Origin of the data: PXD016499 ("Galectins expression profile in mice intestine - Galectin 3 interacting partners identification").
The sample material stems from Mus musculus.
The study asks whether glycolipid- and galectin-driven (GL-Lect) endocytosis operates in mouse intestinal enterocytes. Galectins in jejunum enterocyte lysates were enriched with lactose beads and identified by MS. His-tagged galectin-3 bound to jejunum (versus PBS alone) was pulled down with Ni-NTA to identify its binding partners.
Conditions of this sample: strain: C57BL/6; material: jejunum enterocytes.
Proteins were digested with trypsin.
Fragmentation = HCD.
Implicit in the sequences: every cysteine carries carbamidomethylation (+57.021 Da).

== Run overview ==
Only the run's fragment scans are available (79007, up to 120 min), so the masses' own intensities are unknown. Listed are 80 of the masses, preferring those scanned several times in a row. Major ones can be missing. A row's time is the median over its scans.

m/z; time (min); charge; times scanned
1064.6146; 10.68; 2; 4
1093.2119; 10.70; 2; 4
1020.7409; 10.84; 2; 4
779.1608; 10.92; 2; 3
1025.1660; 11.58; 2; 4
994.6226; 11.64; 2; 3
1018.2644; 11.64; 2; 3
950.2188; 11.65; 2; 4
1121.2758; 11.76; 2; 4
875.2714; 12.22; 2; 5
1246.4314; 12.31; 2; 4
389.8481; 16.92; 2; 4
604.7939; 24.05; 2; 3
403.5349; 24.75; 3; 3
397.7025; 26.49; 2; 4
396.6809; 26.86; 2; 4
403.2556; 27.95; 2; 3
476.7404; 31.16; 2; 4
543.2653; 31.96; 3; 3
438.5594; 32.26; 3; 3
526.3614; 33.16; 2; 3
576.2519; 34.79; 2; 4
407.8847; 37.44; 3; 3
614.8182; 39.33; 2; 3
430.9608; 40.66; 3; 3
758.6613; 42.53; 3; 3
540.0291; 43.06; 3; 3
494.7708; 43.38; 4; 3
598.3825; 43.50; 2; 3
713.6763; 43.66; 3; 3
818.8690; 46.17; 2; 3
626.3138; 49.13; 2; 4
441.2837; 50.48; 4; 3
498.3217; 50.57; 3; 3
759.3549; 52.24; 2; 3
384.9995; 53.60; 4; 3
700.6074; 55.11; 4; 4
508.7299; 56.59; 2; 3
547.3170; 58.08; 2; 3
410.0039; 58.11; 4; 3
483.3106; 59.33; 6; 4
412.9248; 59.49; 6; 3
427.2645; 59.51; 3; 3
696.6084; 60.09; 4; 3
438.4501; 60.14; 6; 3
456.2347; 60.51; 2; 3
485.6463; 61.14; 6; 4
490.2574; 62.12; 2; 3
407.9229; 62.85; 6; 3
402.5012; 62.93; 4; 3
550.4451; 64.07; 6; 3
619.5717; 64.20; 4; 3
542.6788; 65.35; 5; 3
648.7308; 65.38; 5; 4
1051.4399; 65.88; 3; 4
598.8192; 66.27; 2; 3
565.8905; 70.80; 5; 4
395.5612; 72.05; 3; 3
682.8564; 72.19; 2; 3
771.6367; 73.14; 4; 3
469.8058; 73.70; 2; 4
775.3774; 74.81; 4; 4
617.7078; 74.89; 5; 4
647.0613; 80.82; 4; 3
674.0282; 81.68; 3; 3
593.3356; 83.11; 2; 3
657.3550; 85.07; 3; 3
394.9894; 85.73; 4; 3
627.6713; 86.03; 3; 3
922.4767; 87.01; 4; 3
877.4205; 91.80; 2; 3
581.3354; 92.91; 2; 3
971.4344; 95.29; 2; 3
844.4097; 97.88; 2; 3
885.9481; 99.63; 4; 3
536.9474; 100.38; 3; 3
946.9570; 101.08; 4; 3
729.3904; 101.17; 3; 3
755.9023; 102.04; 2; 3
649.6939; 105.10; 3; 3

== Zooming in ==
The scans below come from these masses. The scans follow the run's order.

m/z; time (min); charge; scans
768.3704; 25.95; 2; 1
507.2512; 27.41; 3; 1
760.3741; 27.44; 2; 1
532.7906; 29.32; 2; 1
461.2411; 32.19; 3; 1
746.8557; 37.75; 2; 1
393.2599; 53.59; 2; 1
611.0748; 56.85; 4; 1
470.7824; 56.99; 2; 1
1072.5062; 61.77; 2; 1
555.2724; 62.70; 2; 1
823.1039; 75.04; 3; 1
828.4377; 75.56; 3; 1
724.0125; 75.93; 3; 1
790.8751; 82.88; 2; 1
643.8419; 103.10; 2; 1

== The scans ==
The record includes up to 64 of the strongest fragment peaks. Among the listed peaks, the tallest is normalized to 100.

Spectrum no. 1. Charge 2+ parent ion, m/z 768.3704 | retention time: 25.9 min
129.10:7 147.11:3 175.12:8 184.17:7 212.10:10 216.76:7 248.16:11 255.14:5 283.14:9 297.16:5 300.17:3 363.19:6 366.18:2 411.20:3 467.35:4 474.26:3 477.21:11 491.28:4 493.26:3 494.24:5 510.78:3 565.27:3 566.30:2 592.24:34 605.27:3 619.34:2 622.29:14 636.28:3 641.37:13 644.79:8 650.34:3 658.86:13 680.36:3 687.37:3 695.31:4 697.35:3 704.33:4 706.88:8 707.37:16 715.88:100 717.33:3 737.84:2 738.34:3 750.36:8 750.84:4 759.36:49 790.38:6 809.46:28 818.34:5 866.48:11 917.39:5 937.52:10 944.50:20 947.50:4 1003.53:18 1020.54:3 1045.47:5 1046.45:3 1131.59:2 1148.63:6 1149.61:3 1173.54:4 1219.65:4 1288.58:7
Proposed peptide: (+42.01)-RYDDPEVQKDTK (prob. 0.50); another sequence or form (prob. 0.50)
Assigned peaks: 147.11 = y1, 248.16 = y2, 363.19 = y3, 491.28 = y4, 619.34 = y5, 944.50 = y8, 477.21 = b3, 592.24 = b4, 818.34 = b6, 917.39 = b7, 1045.47 = b8, 1173.54 = b9, 1288.58 = b10, 644.79 = b10++, 695.31 = b11++, 129.10 = y1-H2O, 474.26 = y4-NH3, 636.28 = b10-NH3++, 759.36 = parent-H2O++, 697.35 = internal PEVQKD

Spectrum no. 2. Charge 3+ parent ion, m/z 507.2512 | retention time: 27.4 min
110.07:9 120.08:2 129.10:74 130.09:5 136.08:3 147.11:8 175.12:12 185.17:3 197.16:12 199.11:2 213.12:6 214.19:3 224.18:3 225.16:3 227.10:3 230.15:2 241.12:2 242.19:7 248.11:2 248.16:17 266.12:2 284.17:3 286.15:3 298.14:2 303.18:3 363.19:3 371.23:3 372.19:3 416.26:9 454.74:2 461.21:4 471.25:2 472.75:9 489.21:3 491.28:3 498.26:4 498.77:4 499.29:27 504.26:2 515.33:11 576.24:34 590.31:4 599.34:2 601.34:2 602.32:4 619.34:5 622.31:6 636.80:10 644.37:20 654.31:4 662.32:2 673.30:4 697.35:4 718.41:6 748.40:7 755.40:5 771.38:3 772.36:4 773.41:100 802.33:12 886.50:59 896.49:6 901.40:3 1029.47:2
Proposed peptide: (+26.02)-RYDDPEVQKDTK (prob. 0.75); another sequence or form (prob. 0.25)
Assigned peaks: 147.11 = y1, 248.16 = y2, 363.19 = y3, 491.28 = y4, 619.34 = y5, 718.41 = y6, 472.75 = y8++, 461.21 = b3, 576.24 = b4, 673.30 = b5, 802.33 = b6, 901.40 = b7, 1029.47 = b8, 636.80 = b10++, 129.10 = y1-H2O, 130.09 = y1-NH3, 230.15 = y2-H2O, 602.32 = y5-NH3, 372.19 = internal QKD, 471.25 = internal VQKD, 697.35 = internal PEVQKD, 136.08 = Y immonium

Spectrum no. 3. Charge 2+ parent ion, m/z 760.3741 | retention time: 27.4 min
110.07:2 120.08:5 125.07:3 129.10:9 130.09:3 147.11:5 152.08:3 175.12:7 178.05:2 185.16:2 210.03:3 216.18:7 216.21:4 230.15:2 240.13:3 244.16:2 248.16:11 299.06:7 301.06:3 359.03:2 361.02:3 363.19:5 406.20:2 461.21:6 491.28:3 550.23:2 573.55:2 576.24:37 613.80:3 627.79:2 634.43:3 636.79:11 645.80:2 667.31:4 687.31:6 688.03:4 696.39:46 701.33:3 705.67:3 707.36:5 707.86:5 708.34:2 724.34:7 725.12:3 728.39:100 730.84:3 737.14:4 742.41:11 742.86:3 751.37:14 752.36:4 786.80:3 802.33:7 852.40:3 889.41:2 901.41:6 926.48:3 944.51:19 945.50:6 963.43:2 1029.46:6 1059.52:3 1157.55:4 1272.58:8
Proposed peptide: (+26.02)-RYDDPEVQKDTK (prob. 0.60); another sequence or form (prob. 0.40)
Assigned peaks: 147.11 = y1, 248.16 = y2, 363.19 = y3, 491.28 = y4, 944.51 = y8, 1059.52 = y9, 461.21 = b3, 576.24 = b4, 802.33 = b6, 901.41 = b7, 1029.46 = b8, 1157.55 = b9, 1272.58 = b10, 636.79 = b10++, 687.31 = b11++, 129.10 = y1-H2O, 130.09 = y1-NH3, 230.15 = y2-H2O, 926.48 = y8-H2O, 627.79 = b10-H2O++, 751.37 = parent-H2O++

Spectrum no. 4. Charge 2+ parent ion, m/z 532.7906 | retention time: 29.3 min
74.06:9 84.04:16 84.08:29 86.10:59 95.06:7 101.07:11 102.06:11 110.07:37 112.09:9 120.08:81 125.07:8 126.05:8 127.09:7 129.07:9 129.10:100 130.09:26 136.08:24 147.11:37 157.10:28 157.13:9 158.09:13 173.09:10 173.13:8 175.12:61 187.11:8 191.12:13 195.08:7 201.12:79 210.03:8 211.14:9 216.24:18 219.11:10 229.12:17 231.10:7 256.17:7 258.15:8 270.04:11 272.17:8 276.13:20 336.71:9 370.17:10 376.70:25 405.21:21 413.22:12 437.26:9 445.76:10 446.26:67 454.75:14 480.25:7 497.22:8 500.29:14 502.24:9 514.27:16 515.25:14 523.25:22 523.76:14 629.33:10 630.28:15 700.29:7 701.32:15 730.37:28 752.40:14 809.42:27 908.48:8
Proposed peptide: GVVGPELHEK (prob. 0.99)
Assigned peaks: 147.11 = y1, 413.22 = y3, 752.40 = y6, 376.70 = y6++, 809.42 = y7, 405.21 = y7++, 908.48 = y8, 454.75 = y8++, 157.10 = b2, 256.17 = b3, 130.09 = y1-NH3, 258.15 = y2-H2O, 129.10 = a2, 84.04 = E-H2O immonium, 84.08 = K-NH3 immonium, 86.10 = L/I immonium, 102.06 = E immonium, 110.07 = H immonium

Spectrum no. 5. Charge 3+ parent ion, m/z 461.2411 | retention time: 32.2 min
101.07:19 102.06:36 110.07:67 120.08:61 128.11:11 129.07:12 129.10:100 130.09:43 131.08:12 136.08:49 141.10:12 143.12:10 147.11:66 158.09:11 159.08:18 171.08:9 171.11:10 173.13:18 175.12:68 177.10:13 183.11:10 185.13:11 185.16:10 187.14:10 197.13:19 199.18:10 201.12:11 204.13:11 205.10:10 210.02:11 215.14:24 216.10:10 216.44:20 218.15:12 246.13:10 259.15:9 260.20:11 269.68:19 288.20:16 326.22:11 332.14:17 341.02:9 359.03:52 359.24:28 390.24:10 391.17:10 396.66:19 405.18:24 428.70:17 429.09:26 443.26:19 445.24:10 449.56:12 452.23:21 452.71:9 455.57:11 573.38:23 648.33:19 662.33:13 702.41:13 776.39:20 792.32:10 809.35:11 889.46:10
Proposed peptide: (+42.01)-KNHEEEITALR (prob. 0.25); another sequence or form (prob. 0.75)
Assigned peaks: 175.12 = y1, 288.20 = y2, 359.24 = y3, 573.38 = y5, 702.41 = y6, 171.11 = b1, 809.35 = b6, 405.18 = b6++, 158.09 = y1-NH3, 443.26 = y4-NH3, 332.14 = b5-NH3++, 792.32 = b6-NH3, 396.66 = b6-NH3++, 452.71 = b7-H2O++, 143.12 = a1, 455.57 = parent-NH3+++, 102.06 = E immonium, 110.07 = H immonium

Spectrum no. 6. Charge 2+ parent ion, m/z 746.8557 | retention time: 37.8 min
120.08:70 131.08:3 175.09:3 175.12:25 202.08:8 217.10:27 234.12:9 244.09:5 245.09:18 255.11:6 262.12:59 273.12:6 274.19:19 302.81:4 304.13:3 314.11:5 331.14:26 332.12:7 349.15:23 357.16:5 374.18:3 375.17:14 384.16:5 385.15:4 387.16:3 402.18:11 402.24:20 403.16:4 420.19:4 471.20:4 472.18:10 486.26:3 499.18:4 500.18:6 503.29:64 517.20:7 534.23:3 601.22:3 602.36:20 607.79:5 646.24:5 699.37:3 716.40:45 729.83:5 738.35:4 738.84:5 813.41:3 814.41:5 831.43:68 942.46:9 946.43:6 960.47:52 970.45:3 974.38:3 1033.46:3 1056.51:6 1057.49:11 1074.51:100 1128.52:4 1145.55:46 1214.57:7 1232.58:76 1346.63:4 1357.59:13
Proposed peptide: TSLSASPFEHSSSR (prob. 0.60); another sequence or form (prob. 0.40)
Assigned peaks: 175.12 = y1, 946.43 = y8, 1033.46 = y9, 1057.49 = b10, 738.35 = parent-NH3++, 120.08 = F immonium
Another precursor seems to contribute: FNSANEDNVTQVR/2 at m/z 747.35, with 262.12 = b2, 274.19 = y2, 349.15 = b3, 402.24 = y3, 420.19 = b4, 503.29 = y4, 534.23 = b5, 602.36 = y5, 716.40 = y6, 831.43 = y7, 960.47 = y8, 1074.51 = y9, 1145.55 = y10, 1232.58 = y11, 1346.63 = y12

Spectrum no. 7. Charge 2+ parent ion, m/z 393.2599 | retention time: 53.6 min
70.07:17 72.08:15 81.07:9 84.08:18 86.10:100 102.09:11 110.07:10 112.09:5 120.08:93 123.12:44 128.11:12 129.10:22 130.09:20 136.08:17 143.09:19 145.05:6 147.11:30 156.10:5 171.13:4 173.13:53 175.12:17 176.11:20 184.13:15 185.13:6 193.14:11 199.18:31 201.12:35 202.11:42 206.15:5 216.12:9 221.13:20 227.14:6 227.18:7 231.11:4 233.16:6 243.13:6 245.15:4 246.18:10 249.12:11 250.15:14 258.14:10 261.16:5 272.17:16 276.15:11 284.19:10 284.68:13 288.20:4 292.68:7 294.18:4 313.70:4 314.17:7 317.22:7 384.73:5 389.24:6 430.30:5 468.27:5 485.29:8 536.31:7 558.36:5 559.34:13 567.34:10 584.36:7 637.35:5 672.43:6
Proposed peptide: IIELAVK (prob. 0.95)
Assigned peaks: 147.11 = y1, 246.18 = y2, 317.22 = y3, 430.30 = y4, 559.34 = y5, 672.43 = y6, 227.18 = b2, 129.10 = y1-H2O, 130.09 = y1-NH3, 199.18 = a2, 314.17 = internal ELA, 72.08 = V immonium, 84.08 = K-NH3 immonium, 86.10 = L/I immonium

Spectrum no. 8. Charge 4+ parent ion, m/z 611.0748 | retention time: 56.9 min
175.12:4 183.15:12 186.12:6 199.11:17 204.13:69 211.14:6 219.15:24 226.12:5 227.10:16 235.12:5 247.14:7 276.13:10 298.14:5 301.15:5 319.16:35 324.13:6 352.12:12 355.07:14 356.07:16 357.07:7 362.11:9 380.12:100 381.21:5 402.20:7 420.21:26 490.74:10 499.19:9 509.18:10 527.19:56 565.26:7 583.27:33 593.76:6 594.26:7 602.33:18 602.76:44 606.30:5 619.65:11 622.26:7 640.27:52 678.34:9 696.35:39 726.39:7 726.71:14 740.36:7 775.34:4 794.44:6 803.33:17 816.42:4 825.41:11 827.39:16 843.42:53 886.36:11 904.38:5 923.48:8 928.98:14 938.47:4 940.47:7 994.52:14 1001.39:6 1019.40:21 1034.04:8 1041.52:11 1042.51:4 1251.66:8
Proposed peptide: VFQPLPHENKPLTLSSYQTNK (prob. 0.90)
Assigned peaks: 740.36 = y6, 827.39 = y7, 940.47 = y8, 1041.52 = y9, 1251.66 = y11, 928.98 = y16++, 619.65 = y16+++, 1034.04 = y18++, 247.14 = b2, 219.15 = a2

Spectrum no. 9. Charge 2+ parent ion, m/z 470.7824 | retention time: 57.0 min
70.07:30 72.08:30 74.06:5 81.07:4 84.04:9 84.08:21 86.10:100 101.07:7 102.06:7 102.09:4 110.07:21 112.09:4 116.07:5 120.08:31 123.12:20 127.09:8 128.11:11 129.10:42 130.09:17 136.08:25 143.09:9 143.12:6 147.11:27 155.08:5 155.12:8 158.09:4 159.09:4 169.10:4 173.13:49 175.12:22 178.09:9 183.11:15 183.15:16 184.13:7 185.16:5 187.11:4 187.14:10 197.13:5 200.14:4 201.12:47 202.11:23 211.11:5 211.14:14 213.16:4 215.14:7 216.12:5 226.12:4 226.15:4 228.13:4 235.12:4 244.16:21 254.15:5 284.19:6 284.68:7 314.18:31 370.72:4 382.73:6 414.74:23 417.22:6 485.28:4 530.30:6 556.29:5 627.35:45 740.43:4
Proposed peptide: SLLPLQNR (prob. 0.95)
Assigned peaks: 175.12 = y1, 417.22 = y3, 530.30 = y4, 627.35 = y5, 314.18 = y5++, 740.43 = y6, 370.72 = y6++, 201.12 = b2, 158.09 = y1-NH3, 183.11 = b2-H2O, 173.13 = a2, 183.15 = internal LP-CO, 211.14 = internal LP, 70.07 = P immonium, 84.04 = Q-NH3 immonium, 86.10 = L/I immonium, 101.07 = Q immonium, 112.09 = R-NH3 immonium

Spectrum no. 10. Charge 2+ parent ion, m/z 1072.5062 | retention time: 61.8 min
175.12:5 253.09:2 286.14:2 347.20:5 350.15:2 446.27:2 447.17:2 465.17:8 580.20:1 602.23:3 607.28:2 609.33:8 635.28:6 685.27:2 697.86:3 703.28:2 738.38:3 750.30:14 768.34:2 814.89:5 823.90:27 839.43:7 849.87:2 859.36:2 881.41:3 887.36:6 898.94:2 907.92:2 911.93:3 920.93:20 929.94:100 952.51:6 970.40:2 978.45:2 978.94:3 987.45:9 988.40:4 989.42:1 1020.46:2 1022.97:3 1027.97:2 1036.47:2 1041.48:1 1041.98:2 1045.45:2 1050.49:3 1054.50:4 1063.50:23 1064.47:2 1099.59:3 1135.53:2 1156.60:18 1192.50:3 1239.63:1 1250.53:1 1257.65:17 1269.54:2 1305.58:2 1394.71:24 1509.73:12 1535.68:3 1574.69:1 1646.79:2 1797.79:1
Proposed peptide: VADPDHDHTGFLTEYVATR (prob. 0.99)
Assigned peaks: 175.12 = y1, 347.20 = y3, 446.27 = y4, 609.33 = y5, 738.38 = y6, 839.43 = y7, 952.51 = y8, 1099.59 = y9, 1156.60 = y10, 1257.65 = y11, 1394.71 = y12, 697.86 = y12++, 1509.73 = y13, 1646.79 = y14, 823.90 = y14++, 881.41 = y15++, 929.94 = y16++, 987.45 = y17++, 1022.97 = y18++, 286.14 = b3, 635.28 = b6, 750.30 = b7, 887.36 = b8, 988.40 = b9, 1192.50 = b11, 1305.58 = b12, 1535.68 = b14, 768.34 = b14++, 849.87 = b15++, 1797.79 = b16, 1239.63 = y11-H2O, 814.89 = y14-H2O++, 920.93 = y16-H2O++, 978.45 = y17-H2O++, 978.94 = y17-NH3++, 970.40 = b9-H2O, 1063.50 = parent-H2O++, 253.09 = internal DH, 465.17 = internal DPDH, 602.23 = internal PDHDH, 703.28 = internal PDHDHT

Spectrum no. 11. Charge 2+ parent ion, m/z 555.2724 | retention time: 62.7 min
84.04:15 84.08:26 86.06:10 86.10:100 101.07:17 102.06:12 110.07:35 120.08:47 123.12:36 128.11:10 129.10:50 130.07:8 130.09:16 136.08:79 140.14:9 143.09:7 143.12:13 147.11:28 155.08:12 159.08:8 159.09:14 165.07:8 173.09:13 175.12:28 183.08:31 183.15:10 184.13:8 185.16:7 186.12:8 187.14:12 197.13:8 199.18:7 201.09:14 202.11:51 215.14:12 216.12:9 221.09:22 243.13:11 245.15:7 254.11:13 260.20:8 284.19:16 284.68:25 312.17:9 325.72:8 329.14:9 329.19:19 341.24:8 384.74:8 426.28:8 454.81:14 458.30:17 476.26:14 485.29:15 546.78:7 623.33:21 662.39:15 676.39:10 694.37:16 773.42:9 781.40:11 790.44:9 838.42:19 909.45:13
Proposed peptide: (+42.01)-ASAGSAFFPGR (prob. 0.80); another sequence or form (prob. 0.20)
Assigned peaks: 175.12 = y1, 329.19 = y3, 476.26 = y4, 623.33 = y5, 312.17 = y5++, 694.37 = y6, 781.40 = y7, 838.42 = y8, 909.45 = y9, 201.09 = b2, 329.14 = b4, 183.08 = b2-H2O, 254.11 = b3-H2O, 86.06 = a1, 173.09 = a2, 120.08 = F immonium

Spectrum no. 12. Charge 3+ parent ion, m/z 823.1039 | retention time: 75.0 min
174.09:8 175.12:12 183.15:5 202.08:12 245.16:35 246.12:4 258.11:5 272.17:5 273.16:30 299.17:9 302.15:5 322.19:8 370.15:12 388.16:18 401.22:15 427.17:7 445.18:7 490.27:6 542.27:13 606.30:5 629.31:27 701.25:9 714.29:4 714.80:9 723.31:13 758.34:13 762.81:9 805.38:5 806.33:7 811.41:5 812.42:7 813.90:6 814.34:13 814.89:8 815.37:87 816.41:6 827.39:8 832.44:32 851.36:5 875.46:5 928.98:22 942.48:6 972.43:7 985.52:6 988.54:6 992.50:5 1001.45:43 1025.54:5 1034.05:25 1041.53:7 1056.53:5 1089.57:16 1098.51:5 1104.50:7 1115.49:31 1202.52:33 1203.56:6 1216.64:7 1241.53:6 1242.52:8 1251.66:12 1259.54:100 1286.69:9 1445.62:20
Proposed peptide: (+26.02)-VFQPLPHENKPLTLSSYQTNK (prob. 0.35); another sequence or form (prob. 0.65)
Assigned peaks: 490.27 = y4, 827.39 = y7, 1041.53 = y9, 1251.66 = y11, 928.98 = y16++, 985.52 = y17++, 1034.05 = y18++, 273.16 = b2, 401.22 = b3, 1216.64 = b10, 1025.54 = y18-NH3++, 1089.57 = y19-NH3++, 245.16 = a2, 606.30 = internal PHENK

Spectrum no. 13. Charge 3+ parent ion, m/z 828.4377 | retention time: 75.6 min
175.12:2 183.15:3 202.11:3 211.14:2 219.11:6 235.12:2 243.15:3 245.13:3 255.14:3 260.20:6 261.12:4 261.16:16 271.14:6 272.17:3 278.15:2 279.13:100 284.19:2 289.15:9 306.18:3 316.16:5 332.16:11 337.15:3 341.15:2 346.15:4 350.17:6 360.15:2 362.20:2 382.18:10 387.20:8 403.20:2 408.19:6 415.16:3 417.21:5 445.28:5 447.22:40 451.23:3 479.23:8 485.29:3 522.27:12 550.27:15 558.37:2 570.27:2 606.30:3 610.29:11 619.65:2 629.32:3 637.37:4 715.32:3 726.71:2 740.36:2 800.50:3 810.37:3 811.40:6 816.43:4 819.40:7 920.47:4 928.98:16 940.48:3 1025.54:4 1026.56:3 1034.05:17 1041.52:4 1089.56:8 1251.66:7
Proposed peptide: (+42.01)-VFQPLPHENKPLTLSSYQTNK (prob. 0.40); another sequence or form (prob. 0.60)
Assigned peaks: 261.16 = y2, 362.20 = y3, 740.36 = y6, 940.48 = y8, 1041.52 = y9, 1251.66 = y11, 928.98 = y16++, 1034.05 = y18++, 289.15 = b2, 417.21 = b3, 920.47 = y16-NH3++, 1025.54 = y18-NH3++, 1089.56 = y19-NH3++, 271.14 = b2-H2O, 606.30 = internal PHENK

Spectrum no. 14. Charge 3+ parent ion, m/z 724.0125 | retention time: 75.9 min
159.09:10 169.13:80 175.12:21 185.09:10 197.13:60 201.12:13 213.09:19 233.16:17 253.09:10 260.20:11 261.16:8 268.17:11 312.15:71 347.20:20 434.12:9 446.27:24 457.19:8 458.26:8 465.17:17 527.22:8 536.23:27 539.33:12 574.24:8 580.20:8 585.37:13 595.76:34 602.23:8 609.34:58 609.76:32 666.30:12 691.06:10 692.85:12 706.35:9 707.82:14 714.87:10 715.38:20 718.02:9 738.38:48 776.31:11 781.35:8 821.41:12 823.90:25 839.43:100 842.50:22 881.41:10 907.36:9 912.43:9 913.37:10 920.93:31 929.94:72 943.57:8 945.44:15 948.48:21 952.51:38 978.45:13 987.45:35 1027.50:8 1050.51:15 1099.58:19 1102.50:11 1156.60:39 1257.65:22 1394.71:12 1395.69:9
Compared with scan 10, the neutral mass is about 26.02 Da heavier. The peaks in common include that scan's y9, y10, y11, y12, y14++, y15++, y16++ and y17++. Moved by the same mass, divided by the ion's charge: that scan's b3 to 312.15, b7 to 776.31, b8 to 913.37, b14++ to 781.35.
Proposed peptide: (+26.02)-VADPDHDHTGFLTEYVATR (prob. 0.85); another sequence or form (prob. 0.15)
Assigned peaks: 175.12 = y1, 347.20 = y3, 446.27 = y4, 609.34 = y5, 738.38 = y6, 839.43 = y7, 952.51 = y8, 1099.58 = y9, 1156.60 = y10, 1257.65 = y11, 1394.71 = y12, 823.90 = y14++, 881.41 = y15++, 929.94 = y16++, 987.45 = y17++, 197.13 = b2, 312.15 = b3, 776.31 = b7, 913.37 = b8, 457.19 = b8++, 536.23 = b10++, 609.76 = b11++, 666.30 = b12++, 781.35 = b14++, 821.41 = y7-H2O, 920.93 = y16-H2O++, 978.45 = y17-H2O++, 527.22 = b10-H2O++, 707.82 = b13-H2O++, 169.13 = a2, 185.09 = internal DP-CO, 213.09 = internal DP, 233.16 = internal FL-CO, 253.09 = internal DH, 261.16 = internal FL, 465.17 = internal DPDH

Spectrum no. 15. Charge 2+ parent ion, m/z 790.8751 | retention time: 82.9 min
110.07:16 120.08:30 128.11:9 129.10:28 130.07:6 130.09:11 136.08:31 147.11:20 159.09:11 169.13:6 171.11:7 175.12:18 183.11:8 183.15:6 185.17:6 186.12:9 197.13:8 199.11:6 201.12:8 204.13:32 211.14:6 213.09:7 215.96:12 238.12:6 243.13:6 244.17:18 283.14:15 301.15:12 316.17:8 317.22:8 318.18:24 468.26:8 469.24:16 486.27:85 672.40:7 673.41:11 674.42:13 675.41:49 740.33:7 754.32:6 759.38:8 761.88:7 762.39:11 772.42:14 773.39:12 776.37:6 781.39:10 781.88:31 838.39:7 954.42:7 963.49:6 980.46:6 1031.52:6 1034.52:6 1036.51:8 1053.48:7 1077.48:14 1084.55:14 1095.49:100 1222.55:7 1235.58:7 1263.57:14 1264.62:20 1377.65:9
Proposed peptide: (+42.01)-LWGDRYFDPANGK (prob. 0.40); another sequence or form (prob. 0.60)
Assigned peaks: 147.11 = y1, 204.13 = y2, 318.18 = y3, 486.27 = y5, 301.15 = y6++, 980.46 = b7, 1095.49 = b8, 1263.57 = b10, 129.10 = y1-H2O, 130.09 = y1-NH3, 186.12 = y2-H2O, 469.24 = y5-NH3, 1222.55 = y11-NH3, 1077.48 = b8-H2O, 128.11 = a1, 1235.58 = a10, 781.88 = parent-H2O++, 213.09 = internal DP, 283.14 = internal PAN, 120.08 = F immonium, 136.08 = Y immonium, 159.09 = W immonium

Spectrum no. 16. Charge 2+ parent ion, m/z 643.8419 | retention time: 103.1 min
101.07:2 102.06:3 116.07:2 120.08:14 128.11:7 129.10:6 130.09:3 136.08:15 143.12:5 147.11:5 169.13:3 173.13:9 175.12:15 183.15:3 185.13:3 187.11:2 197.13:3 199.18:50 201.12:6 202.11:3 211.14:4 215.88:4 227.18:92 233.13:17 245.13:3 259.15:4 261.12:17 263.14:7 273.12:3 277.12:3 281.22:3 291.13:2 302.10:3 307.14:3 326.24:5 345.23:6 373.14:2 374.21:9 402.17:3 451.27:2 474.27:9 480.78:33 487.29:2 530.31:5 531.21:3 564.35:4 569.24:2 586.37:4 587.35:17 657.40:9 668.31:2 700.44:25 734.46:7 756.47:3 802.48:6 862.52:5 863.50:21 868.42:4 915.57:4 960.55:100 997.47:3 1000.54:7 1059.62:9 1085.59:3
Proposed peptide: (+26.02)-LM(+15.99)DEVAGIVAAR (prob. 0.40); another sequence or form (prob. 0.60)
Assigned peaks: 175.12 = y1, 586.37 = y6, 657.40 = y7, 756.47 = y8, 1000.54 = y10, 402.17 = b3, 531.21 = b4, 259.15 = a2, 102.06 = E immonium

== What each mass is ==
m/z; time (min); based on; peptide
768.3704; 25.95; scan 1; (+42.01)-RYDDPEVQKDTK (only a guess)
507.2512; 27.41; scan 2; (+26.02)-RYDDPEVQKDTK (uncertain)
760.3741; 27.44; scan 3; (+26.02)-RYDDPEVQKDTK (uncertain)
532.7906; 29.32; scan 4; GVVGPELHEK
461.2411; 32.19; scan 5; (+42.01)-KNHEEEITALR (only a guess)
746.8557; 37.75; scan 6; TSLSASPFEHSSSR (uncertain)
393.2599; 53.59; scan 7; IIELAVK
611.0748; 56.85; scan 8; VFQPLPHENKPLTLSSYQTNK
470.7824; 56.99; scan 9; SLLPLQNR
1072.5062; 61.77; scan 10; VADPDHDHTGFLTEYVATR
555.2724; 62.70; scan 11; (+42.01)-ASAGSAFFPGR (uncertain)
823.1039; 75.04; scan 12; (+26.02)-VFQPLPHENKPLTLSSYQTNK (only a guess)
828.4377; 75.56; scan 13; (+42.01)-VFQPLPHENKPLTLSSYQTNK (only a guess)
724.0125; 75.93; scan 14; (+26.02)-VADPDHDHTGFLTEYVATR
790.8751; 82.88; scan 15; (+42.01)-LWGDRYFDPANGK (only a guess)
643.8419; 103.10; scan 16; (+26.02)-LM(+15.99)DEVAGIVAAR (only a guess)